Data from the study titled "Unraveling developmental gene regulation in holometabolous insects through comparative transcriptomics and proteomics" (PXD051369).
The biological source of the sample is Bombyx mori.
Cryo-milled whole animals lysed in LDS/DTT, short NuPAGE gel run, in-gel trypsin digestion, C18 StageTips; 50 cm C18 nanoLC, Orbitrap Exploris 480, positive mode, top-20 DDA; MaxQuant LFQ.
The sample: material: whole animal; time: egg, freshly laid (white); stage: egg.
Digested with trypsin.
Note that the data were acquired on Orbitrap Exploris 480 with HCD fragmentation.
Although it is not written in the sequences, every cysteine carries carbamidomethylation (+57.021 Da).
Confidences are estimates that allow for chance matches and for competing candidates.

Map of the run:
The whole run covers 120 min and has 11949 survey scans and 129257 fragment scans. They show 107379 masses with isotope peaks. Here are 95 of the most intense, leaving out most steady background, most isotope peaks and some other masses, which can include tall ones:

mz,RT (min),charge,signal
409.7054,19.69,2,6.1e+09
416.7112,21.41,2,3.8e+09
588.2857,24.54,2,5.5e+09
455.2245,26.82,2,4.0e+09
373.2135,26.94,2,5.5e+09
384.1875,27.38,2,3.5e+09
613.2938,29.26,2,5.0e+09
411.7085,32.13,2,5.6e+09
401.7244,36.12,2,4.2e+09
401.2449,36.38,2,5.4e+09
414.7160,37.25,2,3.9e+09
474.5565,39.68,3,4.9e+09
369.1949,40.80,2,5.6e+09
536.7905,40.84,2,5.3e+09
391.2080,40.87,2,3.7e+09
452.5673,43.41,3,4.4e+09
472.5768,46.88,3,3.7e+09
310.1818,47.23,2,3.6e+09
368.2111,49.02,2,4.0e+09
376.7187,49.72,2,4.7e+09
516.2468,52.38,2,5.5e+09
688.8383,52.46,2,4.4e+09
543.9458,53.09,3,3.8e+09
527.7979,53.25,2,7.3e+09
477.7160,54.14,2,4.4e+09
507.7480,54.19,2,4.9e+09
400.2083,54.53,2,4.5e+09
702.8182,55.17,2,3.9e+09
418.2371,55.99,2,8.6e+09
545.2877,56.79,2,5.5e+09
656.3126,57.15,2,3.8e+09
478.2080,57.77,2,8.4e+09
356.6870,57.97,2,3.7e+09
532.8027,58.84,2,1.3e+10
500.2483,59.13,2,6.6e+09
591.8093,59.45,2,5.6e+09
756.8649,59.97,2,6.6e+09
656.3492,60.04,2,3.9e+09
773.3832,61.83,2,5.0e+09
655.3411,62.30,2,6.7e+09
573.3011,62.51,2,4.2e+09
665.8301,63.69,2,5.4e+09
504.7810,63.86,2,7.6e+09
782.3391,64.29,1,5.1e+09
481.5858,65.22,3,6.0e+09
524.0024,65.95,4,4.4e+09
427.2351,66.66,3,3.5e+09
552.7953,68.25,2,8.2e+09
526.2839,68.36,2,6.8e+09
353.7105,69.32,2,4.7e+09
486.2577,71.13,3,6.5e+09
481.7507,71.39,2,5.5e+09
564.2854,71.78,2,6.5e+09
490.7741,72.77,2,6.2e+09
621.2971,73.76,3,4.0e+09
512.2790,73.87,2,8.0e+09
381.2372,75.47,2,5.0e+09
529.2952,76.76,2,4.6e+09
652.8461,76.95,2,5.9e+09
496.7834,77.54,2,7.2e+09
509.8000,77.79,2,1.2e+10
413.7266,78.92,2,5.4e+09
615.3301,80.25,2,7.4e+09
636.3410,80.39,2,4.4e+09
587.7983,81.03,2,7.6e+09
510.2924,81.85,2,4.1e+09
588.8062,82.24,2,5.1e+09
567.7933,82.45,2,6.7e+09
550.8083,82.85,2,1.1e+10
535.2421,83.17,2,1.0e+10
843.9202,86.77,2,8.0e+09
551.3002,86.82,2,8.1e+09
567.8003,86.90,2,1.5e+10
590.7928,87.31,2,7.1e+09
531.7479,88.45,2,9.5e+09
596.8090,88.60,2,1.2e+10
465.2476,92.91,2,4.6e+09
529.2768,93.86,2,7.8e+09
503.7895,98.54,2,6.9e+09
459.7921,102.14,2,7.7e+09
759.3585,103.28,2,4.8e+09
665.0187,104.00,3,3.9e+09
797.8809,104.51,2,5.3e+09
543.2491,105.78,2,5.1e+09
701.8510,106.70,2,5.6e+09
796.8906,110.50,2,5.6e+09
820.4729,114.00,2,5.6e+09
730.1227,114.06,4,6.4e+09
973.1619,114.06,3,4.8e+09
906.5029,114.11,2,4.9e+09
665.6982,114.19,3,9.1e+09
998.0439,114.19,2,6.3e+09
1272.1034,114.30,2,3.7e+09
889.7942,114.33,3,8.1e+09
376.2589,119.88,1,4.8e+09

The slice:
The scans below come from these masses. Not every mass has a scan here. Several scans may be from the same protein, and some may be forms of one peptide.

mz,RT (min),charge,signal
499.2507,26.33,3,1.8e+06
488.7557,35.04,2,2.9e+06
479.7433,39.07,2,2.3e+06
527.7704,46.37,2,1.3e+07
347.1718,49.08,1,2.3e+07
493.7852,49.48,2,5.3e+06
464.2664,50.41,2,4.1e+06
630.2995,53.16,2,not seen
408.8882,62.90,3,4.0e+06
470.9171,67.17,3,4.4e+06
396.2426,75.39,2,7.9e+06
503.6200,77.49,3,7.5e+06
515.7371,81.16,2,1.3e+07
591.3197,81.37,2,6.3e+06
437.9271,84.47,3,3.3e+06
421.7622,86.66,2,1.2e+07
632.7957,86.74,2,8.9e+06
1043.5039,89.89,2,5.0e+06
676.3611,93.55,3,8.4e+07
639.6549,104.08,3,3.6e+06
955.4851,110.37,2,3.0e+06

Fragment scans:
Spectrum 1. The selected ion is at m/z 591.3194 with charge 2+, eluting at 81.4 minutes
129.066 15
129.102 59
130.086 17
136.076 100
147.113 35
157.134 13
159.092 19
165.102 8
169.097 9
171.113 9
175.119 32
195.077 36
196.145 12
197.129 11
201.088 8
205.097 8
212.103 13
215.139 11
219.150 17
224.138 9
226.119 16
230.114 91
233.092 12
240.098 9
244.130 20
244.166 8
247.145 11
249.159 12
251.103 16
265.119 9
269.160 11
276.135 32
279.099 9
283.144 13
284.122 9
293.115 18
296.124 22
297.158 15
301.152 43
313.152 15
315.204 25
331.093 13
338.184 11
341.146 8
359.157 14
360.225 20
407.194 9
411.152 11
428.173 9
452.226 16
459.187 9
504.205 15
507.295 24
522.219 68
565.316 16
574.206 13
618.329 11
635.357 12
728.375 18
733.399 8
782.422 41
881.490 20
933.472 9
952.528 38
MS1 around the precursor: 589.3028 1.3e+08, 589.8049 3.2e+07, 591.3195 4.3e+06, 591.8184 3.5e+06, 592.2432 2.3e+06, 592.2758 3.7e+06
Rank 1: TQAVFQFNVK (99%)
Interpreted peaks: b2 (230.114); y1-H2O (129.102); b3 (301.152); y6 (782.422); y8 (952.528); y1 (147.113); y4 (507.295); y3 (360.225); y7 (881.490); y1-NH3 (130.086); b2-H2O (212.103); b3-H2O (283.144); y5 (635.357); y5-NH3 (618.329); b3-NH3 (284.122)

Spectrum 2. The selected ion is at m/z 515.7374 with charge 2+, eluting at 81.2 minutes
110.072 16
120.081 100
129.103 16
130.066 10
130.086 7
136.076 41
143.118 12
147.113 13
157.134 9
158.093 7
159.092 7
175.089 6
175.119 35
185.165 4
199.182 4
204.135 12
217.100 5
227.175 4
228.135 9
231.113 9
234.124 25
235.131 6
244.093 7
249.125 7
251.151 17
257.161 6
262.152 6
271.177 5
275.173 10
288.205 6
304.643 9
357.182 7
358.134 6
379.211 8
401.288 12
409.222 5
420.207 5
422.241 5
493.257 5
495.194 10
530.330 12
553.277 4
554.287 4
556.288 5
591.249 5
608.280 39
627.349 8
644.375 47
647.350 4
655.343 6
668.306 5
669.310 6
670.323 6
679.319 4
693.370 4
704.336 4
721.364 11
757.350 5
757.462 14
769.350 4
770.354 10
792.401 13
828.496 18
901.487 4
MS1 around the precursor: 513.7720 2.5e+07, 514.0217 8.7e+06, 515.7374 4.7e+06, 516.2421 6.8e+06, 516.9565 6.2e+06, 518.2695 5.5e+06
Rank 1: NFTDMFAGK (99%)
Interpreted peaks: imm(F) (120.081); a2 (234.124); y1-H2O (129.103); y1 (147.113); y2 (204.135); y3 (275.173); int. FTDM (495.194); y1-NH3 (130.086); y3-H2O (257.161); y4 (422.241); y6 (668.306); y5 (553.277); y7 (769.350)

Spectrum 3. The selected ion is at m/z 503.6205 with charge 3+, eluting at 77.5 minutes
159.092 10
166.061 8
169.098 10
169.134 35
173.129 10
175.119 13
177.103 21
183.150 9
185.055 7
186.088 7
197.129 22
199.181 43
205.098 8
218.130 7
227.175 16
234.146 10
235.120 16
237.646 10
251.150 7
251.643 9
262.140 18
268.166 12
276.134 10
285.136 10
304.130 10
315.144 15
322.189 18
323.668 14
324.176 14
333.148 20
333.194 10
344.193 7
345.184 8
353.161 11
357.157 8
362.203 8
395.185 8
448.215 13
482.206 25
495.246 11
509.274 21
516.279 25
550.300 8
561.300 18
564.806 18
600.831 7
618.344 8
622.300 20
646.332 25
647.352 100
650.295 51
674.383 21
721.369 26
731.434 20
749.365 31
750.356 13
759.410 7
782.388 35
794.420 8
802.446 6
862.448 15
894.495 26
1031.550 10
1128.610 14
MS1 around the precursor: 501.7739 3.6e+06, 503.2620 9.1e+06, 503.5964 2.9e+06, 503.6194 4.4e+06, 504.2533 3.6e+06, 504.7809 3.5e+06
Rank 1: LPVAPHYLQETLK (90%)
Interpreted peaks: y7 (894.495); y8²⁺ (516.279); y6 (731.434); y9²⁺ (564.806); y9 (1128.610); y8 (1031.550); a2 (183.150); y5 (618.344)

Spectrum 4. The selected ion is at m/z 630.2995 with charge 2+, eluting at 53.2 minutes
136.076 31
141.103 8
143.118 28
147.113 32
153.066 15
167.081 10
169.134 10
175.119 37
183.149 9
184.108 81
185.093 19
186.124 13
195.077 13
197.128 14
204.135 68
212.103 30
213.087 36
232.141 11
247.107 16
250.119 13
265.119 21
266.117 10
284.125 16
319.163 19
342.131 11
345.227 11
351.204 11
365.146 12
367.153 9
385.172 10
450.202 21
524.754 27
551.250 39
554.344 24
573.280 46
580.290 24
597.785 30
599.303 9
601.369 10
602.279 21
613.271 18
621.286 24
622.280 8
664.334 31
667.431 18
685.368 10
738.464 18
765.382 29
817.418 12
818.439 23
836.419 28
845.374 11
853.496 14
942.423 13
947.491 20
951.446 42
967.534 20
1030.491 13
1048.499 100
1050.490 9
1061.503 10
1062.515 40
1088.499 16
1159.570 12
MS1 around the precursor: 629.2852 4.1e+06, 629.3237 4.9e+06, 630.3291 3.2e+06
Rank 1: NPPDATLTMDGK (99%)
Interpreted peaks: y10 (1048.499); a2 (184.108); y2 (204.135); y11²⁺ (573.280); y9 (951.446); y5 (551.250); int. PD (213.087); y1 (147.113); y6 (664.334); b2 (212.103); y7 (765.382); y8 (836.419); y10²⁺ (524.754); y4 (450.202); y3 (319.163); int. PD-CO (185.093); int. PDA (284.125); b2-NH3 (195.077); y2-H2O (186.124); y10-H2O (1030.491); int. PDAT (385.172); int. PDATLT (599.303)

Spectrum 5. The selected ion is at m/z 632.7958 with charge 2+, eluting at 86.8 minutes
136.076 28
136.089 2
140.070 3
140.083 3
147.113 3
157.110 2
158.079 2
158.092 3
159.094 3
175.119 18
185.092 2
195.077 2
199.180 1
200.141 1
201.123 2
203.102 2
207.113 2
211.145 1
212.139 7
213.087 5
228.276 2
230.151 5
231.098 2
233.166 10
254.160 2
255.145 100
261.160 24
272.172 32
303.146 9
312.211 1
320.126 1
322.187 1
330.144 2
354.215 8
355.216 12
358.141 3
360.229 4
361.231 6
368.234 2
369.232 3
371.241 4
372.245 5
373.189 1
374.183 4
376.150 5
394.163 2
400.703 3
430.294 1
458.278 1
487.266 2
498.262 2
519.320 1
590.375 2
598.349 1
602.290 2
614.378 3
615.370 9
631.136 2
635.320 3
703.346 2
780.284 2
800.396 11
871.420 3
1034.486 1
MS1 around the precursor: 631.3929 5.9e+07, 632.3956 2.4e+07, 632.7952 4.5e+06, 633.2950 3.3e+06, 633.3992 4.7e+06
Rank 1: ETYAPTDLAHF (99%)
Interpreted peaks: imm(Y) (136.076); y7 (800.396); y2 (303.146); b3-H2O (376.150); b2-H2O (213.087); y3 (374.183); y7²⁺ (400.703); y8 (871.420); int. PTDLAH (635.320); b2 (231.098); a2 (203.102); y4 (487.266); y6 (703.346); b3 (394.163); y5 (602.290); y9 (1034.486); int. LAH (322.187)

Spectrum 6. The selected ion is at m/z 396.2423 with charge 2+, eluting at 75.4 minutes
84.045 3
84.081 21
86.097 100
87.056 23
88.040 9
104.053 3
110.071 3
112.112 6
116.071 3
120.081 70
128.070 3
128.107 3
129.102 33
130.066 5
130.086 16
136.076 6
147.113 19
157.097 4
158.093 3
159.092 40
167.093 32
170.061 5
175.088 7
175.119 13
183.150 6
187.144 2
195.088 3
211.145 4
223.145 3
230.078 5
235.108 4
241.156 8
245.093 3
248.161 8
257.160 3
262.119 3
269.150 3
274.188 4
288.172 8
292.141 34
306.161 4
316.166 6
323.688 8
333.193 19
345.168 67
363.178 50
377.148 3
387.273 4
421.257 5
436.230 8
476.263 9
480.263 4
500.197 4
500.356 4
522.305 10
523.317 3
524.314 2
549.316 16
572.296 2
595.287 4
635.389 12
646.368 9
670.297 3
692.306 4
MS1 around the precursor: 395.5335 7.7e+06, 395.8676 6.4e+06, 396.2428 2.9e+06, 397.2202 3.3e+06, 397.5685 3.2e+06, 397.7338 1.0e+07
Rank 1: GVLTFVR (75%)
Interpreted peaks: imm(L/I) (86.097); imm(F) (120.081); a2 (129.102); y1 (175.119); y5 (635.389); y4 (522.305); y3 (421.257); y2 (274.188); b2 (157.097); y1-NH3 (158.093); y2-NH3 (257.160)

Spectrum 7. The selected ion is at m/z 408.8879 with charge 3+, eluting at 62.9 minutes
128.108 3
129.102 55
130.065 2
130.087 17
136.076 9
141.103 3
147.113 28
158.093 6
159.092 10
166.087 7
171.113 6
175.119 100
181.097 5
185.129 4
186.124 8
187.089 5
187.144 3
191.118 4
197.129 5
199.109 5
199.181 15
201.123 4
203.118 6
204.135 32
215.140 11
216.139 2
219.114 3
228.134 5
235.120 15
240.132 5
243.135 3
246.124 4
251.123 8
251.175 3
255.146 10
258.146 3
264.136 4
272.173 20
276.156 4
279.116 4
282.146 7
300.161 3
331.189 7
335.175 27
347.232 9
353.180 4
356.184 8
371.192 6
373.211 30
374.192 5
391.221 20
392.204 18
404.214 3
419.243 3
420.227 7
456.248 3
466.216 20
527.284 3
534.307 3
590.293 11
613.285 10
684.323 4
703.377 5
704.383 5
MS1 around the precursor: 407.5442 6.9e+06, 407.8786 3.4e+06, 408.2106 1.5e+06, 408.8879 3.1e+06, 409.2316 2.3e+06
Rank 1: LKPTTAFMMGK (99%)
Interpreted peaks: y1-H2O (129.102); y2 (204.135); y1 (147.113); y3 (335.175); y4 (466.216); y1-NH3 (130.087); y5 (613.285); y2-H2O (186.124); y10³⁺ (371.192); y6 (684.323)

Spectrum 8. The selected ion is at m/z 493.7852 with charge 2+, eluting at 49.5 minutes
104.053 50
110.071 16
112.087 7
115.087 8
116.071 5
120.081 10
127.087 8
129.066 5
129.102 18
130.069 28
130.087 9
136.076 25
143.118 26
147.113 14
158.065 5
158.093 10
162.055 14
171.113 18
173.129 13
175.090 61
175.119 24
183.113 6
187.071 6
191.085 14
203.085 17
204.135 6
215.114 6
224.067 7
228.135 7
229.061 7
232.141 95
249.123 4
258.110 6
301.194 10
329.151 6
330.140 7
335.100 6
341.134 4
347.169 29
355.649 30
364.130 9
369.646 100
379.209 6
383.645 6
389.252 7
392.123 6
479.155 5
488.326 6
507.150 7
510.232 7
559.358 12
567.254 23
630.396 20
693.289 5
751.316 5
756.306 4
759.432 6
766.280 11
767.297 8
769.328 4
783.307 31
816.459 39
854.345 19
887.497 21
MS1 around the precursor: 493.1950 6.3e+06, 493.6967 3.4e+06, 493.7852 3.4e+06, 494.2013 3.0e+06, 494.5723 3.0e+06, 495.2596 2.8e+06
Rank 1: VAGEAAVLTR (99%)
Interpreted peaks: y8 (816.459); a2 (143.118); y1 (175.119); y9 (887.497); y6 (630.396); b2 (171.113); y5 (559.358); y1-NH3 (158.093); b3 (228.135); imm(R-NH3) (112.087); y3 (389.252); y7 (759.432)

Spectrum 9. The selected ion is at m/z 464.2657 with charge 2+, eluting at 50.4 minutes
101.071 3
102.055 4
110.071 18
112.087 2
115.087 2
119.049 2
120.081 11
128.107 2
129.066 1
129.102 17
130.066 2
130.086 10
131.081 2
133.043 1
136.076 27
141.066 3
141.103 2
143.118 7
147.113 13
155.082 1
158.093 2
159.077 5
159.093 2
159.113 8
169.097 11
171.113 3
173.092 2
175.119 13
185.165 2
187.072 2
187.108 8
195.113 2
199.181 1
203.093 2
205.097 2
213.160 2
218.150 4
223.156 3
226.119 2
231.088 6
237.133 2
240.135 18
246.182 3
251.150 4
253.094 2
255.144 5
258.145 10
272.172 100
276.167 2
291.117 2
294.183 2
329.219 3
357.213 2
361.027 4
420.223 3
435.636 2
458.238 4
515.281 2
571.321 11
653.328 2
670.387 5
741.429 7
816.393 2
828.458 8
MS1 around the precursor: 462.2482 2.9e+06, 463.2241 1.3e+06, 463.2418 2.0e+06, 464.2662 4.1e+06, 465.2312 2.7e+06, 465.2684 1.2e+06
Rank 1: VSAVLADPR (99%)
Interpreted peaks: y2 (272.172); b3-H2O (240.135); y1 (175.119); b2-H2O (169.097); y5 (571.321); b3 (258.145); b2 (187.108); a2 (159.113); y8 (828.458); int. AV-CO (143.118); y7 (741.429); y6 (670.387); y2-NH3 (255.144); int. SA (159.077); y4 (458.238); int. AV (171.113); a4 (329.219); int. SA-H2O (141.066); int. SA-CO (131.081); y1-NH3 (158.093); b4 (357.213); int. VL-CO (185.165); int. AD (187.072); imm(R-NH3) (112.087); int. VL (213.160)

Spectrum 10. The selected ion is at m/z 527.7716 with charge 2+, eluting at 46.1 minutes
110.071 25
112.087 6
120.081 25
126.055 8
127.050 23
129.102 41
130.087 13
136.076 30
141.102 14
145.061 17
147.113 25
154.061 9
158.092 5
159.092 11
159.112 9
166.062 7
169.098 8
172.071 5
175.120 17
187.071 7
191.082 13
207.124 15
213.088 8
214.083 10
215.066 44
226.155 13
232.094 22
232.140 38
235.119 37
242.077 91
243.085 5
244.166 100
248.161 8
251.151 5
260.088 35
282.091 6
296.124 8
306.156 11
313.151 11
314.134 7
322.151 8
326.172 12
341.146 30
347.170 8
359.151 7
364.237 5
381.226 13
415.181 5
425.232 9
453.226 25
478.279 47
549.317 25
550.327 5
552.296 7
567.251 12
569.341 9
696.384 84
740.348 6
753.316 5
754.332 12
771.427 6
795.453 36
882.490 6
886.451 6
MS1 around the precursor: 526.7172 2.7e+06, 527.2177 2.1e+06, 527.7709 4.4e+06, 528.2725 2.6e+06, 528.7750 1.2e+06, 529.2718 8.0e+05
Rank 1: APDTTPLDPK (75%)
Interpreted peaks: y2 (244.166); y1-H2O (129.102); y1 (147.113); a2 (141.102); y2-H2O (226.155); y1-NH3 (130.087); b2 (169.098); y8 (886.451); y7 (771.427)

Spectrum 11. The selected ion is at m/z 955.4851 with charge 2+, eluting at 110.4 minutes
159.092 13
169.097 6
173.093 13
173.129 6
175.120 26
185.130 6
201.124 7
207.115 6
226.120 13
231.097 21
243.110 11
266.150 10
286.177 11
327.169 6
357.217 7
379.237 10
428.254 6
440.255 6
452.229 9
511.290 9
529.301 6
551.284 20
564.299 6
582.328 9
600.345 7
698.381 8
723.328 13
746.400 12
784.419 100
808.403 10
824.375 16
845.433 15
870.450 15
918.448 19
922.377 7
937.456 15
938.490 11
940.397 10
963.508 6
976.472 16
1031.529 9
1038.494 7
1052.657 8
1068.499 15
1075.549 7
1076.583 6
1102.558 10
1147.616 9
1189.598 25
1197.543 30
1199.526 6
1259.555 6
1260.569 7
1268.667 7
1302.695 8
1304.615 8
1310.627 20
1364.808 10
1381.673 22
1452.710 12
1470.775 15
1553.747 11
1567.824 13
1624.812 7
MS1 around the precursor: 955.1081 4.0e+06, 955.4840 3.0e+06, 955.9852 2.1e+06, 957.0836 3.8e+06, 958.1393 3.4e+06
Rank 1: TAIATAAIEMLTGDTSTSR (99%)
Interpreted peaks: y11 (1197.543); y1 (175.120); y13 (1381.673); y5 (551.284); y12 (1310.627); y8 (824.375); y10 (1068.499); y9 (937.456); b2 (173.093); y7 (723.328); y14 (1452.710); y15 (1553.747); b3 (286.177); b7-H2O (582.328); b6-H2O (511.290); b4 (357.217); b7 (600.345); y16 (1624.812); b5-H2O (440.255); b6 (529.301)

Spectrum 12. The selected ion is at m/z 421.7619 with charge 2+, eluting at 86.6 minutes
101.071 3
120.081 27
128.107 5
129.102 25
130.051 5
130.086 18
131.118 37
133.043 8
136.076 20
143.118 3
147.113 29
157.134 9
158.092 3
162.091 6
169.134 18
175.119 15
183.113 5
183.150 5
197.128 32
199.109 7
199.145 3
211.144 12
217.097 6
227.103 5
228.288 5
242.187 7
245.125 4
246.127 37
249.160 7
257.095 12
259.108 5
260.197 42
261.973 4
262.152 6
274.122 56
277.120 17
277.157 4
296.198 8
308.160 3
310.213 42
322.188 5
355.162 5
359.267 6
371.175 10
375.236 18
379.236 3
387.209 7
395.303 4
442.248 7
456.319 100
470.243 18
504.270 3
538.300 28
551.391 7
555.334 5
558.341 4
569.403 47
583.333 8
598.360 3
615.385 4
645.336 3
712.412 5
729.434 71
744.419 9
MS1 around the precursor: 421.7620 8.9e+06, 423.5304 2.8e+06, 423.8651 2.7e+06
Rank 1: ICLPVLK (99%)
Interpreted peaks: y4 (456.319); y6 (729.434); b2 (274.122); y5 (569.403); y2 (260.197); int. LPV (310.213); a2 (246.127); int. PV (197.128); y1 (147.113); y1-H2O (129.102); int. PV-CO (169.134); int. CLPV (470.243); y1-NH3 (130.086); int. LP (211.144); int. CLP (371.175); b5 (583.333); imm(C(cam)) (133.043); b3 (387.209); y2-H2O (242.187); y3 (359.267); y6-NH3 (712.412); a5 (555.334); int. LP-CO (183.150)

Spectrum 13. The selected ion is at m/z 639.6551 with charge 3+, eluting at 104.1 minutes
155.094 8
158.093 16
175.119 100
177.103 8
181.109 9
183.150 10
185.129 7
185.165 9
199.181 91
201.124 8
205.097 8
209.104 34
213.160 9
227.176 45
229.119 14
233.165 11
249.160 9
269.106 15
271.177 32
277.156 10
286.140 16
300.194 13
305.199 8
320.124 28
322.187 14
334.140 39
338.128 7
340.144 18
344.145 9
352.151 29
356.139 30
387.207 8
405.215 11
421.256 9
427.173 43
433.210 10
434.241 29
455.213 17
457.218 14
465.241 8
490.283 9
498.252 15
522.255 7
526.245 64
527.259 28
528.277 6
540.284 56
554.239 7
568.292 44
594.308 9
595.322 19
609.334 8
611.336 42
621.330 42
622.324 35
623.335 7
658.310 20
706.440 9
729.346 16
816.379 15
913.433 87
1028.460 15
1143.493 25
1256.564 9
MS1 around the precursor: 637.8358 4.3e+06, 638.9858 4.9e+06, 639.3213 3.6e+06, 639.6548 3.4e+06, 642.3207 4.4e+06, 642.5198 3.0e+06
Rank 1: LLLDGFLDDPSAMSQHR isolated at M+2 (99%)
Interpreted peaks: y1 (175.119); a2 (199.181); y8 (913.433); b2 (227.176); int. DGF (320.124); y10 (1143.493); y5 (658.310); int. LDG (286.140); y1-NH3 (158.093); y6 (729.346); y9 (1028.460); y7 (816.379); y8²⁺ (457.218); int. LDGF (433.210); int. LDD (344.145); y11 (1256.564)

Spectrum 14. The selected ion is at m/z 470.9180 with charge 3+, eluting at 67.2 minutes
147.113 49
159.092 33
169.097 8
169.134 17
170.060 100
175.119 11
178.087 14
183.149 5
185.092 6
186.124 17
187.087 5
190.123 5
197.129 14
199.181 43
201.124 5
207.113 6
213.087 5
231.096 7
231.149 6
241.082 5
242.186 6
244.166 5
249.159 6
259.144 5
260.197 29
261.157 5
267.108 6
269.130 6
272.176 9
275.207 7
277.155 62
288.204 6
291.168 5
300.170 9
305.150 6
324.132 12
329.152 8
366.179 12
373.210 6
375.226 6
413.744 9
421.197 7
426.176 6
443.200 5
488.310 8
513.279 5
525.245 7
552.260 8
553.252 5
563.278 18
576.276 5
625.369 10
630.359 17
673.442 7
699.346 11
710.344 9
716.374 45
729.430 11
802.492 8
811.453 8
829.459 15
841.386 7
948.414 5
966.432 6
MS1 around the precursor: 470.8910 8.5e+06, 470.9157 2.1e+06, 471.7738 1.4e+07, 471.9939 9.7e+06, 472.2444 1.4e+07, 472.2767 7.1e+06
Rank 1: GKEEGVWHIDLK (99%)
Interpreted peaks: y1 (147.113); imm(W) (159.092); y2 (260.197); b2 (186.124); int. HID (366.179); y5 (625.369); y6 (811.453); y4 (488.310); b2-NH3 (169.097); int. WHID (552.260); y2-H2O (242.186); y3 (375.226); b10²⁺ (576.276)

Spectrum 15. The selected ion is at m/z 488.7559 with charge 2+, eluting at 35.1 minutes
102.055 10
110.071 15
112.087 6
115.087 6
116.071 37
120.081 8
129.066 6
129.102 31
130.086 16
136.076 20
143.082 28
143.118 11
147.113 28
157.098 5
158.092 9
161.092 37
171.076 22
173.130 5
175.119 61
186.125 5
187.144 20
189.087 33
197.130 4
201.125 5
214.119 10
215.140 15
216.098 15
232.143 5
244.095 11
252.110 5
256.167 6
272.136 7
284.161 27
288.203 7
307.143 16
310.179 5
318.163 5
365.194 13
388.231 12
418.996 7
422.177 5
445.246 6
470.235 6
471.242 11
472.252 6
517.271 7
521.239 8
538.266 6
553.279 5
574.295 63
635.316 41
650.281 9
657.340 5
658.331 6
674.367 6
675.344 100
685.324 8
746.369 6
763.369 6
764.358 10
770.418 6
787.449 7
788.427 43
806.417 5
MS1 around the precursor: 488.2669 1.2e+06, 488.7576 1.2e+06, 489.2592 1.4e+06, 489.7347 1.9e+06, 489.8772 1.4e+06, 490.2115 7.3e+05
Rank 1: STLTGEVNR (99%)
Interpreted peaks: y6 (675.344); y5 (574.295); y1 (175.119); y7 (788.427); a2 (161.092); b2 (189.087); b3-H2O (284.161); b2-H2O (171.076); int. TL-CO (187.144); int. TL (215.140); y3 (388.231); imm(E) (102.055); y1-NH3 (158.092); y2-NH3 (272.136); y4 (517.271); y7-H2O (770.418); imm(R-NH3) (112.087); int. TL-H2O (197.130)
Likely co-fragmented peptide: GGVEPAYER, 2+, precursor 489.24. Ions: b3 (214.119); y4 (538.266); y5 (635.316); y6 (764.358)

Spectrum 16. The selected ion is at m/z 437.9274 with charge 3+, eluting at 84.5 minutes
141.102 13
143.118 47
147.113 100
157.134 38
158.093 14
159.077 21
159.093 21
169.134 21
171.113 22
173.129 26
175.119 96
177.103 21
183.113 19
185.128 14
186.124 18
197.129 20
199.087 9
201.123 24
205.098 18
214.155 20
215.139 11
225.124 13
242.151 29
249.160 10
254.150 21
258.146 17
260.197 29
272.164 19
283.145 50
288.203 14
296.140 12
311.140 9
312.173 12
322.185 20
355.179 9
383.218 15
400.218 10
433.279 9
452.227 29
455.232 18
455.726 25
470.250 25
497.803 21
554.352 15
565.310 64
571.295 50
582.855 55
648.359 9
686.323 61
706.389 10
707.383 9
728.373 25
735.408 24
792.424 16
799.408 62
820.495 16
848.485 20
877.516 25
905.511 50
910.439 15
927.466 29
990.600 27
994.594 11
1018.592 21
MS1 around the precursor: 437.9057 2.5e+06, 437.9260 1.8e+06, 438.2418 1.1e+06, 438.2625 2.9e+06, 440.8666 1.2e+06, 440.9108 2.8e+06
Rank 1: unknown

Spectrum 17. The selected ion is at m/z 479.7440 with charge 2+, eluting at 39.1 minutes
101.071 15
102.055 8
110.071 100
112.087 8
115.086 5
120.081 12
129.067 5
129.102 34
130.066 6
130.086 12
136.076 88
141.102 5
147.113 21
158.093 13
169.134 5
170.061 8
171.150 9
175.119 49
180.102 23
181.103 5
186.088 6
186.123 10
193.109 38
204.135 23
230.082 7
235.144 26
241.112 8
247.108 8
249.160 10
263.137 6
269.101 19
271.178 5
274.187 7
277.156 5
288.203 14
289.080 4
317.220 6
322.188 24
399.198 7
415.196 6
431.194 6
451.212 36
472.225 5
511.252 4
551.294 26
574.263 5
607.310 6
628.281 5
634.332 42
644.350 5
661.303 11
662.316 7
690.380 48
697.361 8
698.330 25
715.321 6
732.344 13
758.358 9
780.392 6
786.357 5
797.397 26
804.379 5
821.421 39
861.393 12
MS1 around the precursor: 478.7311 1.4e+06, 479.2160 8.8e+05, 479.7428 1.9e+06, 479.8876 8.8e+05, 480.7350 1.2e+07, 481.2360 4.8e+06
Rank 1: HMSVSELR (99%)
Interpreted peaks: imm(H) (110.071); y1 (175.119); y6 (690.380); y7 (821.421); y2 (288.203); y1-NH3 (158.093); a2 (241.112); imm(R-NH3) (112.087); imm(E) (102.055); y2-NH3 (271.178); y7-NH3 (804.379)

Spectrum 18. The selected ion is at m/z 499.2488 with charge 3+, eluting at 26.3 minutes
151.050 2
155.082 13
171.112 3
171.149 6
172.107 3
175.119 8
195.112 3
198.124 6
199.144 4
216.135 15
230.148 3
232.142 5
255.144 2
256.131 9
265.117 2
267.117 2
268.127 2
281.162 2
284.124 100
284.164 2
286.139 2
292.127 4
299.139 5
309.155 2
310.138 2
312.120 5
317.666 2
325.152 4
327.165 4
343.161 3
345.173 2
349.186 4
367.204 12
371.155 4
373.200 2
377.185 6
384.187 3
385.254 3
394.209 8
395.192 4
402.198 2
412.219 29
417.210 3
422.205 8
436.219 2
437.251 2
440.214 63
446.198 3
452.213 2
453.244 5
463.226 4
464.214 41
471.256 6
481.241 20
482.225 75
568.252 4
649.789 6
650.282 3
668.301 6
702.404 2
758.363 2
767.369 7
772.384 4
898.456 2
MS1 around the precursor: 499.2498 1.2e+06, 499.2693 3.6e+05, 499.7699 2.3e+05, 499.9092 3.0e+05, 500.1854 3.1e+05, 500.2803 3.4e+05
Rank 1: unknown

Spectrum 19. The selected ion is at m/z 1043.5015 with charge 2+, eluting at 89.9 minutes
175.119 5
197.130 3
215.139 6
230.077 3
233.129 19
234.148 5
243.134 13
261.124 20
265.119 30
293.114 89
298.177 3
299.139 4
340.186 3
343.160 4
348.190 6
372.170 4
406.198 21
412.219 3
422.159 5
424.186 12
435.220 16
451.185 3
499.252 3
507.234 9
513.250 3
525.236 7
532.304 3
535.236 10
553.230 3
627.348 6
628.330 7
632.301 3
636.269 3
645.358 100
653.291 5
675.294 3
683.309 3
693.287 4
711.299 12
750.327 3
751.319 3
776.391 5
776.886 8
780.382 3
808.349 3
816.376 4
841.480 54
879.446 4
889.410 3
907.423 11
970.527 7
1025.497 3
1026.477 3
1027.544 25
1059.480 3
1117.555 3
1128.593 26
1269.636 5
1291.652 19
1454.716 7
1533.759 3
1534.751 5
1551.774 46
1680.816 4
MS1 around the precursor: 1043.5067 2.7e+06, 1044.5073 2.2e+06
Rank 1: YEIEPYYTGEPVPLSNSK (99%)
Interpreted peaks: y6 (645.358); b2 (293.114); y8 (841.480); y14 (1551.774); a2 (265.119); y11 (1128.593); y10 (1027.544); b3 (406.198); int. PY (261.124); int. PY-CO (233.129); y12 (1291.652); y4 (435.220); int. EI (243.134); int. PYYTGE (711.299); int. PYY (424.186); b4 (535.236); y14²⁺ M+1 (776.886); y6-NH3 (628.330); y9 (970.527); int. PYYT (525.236); y13 (1454.716); y3 (348.190); y6-H2O (627.348); int. EI-CO (215.139); y14-NH3 (1534.751); y14²⁺ (776.391); y2 (234.148); y15 (1680.816); y14-H2O (1533.759); int. PV (197.130); int. PLSNS (499.252); int. YTGE (451.185); int. EPYY (553.230); b5 (632.301); int. PLSN (412.219); int. IEP (340.186); b8 (1059.480); int. PLS (298.177)

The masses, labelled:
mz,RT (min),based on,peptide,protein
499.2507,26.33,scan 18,unknown,-
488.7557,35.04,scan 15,STLTGEVNR,Nucleoporin Nup58 (A0A8R2C6J3)
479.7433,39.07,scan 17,HMSVSELR,MOCS1
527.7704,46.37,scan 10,APDTTPLDPK (uncertain),"MOCS1, if the peptide is right"
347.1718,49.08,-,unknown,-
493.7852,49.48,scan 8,VAGEAAVLTR,Nucleoporin Nup58 (A0A8R2C6J3)
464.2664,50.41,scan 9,VSAVLADPR,Nucleoporin Nup58 (A0A8R2C6J3)
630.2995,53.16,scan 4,NPPDATLTMDGK,Hydroxysteroid dehydrogenase-like protein 2 (A0A8R2GCJ9)
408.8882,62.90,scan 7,LKPTTAFMMGK,Hydroxysteroid dehydrogenase-like protein 2 (A0A8R2GCJ9)
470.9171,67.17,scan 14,GKEEGVWHIDLK,Hydroxysteroid dehydrogenase-like protein 2 (A0A8R2GCJ9)
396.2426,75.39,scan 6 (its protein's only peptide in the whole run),GVLTFVR (uncertain),"Tr-type G domain-containing protein (A0A8R1WGH9), if the peptide is right (rests on one peptide)"
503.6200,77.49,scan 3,LPVAPHYLQETLK,Cuticle protein (A0A8R2M2Z9)
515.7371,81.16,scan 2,NFTDMFAGK,Hydroxysteroid dehydrogenase-like protein 2 (A0A8R2GCJ9)
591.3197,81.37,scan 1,TQAVFQFNVK,Hydroxysteroid dehydrogenase-like protein 2 (A0A8R2GCJ9)
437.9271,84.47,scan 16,unknown,-
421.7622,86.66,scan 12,ICLPVLK,Hydroxysteroid dehydrogenase-like protein 2 (A0A8R2GCJ9)
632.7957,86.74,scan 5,ETYAPTDLAHF,MOCS1
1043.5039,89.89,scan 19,YEIEPYYTGEPVPLSNSK,Cuticle protein (A0A8R2M2Z9)
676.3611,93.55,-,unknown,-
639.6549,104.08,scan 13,LLLDGFLDDPSAMSQHR isolated at M+2,Hydroxysteroid dehydrogenase-like protein 2 (A0A8R2GCJ9)
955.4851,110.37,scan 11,TAIATAAIEMLTGDTSTSR,Hydroxysteroid dehydrogenase-like protein 2 (A0A8R2GCJ9)

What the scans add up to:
- Scans 1, 2, 4, 7, 11, 12, 13 and 14: 8 peptides of Hydroxysteroid dehydrogenase-like protein 2 (732974, A0A8R2GCJ9). These scans cover residues 137-143, 202-220, 272-288, 336-357 and 370-401 of its 425 residues.
- Scans 3 and 19: 2 peptides of Cuticle protein (A0A8R2M2Z9). These scans cover residues 113-125 and 141-158 of its 227 residues.
- Scans 5 and 17: 2 peptides of GTP 3',8-cyclase (MOCS1, A0A1L7NVA1). These scans cover residues 587-594 and 625-635 of its 635 residues. Scan 10 may belong here too.
- Scans 8, 9 and 15: 3 peptides of Nucleoporin Nup58 (A0A8R2C6J3). These scans cover residues 287-296 and 459-476 of its 547 residues.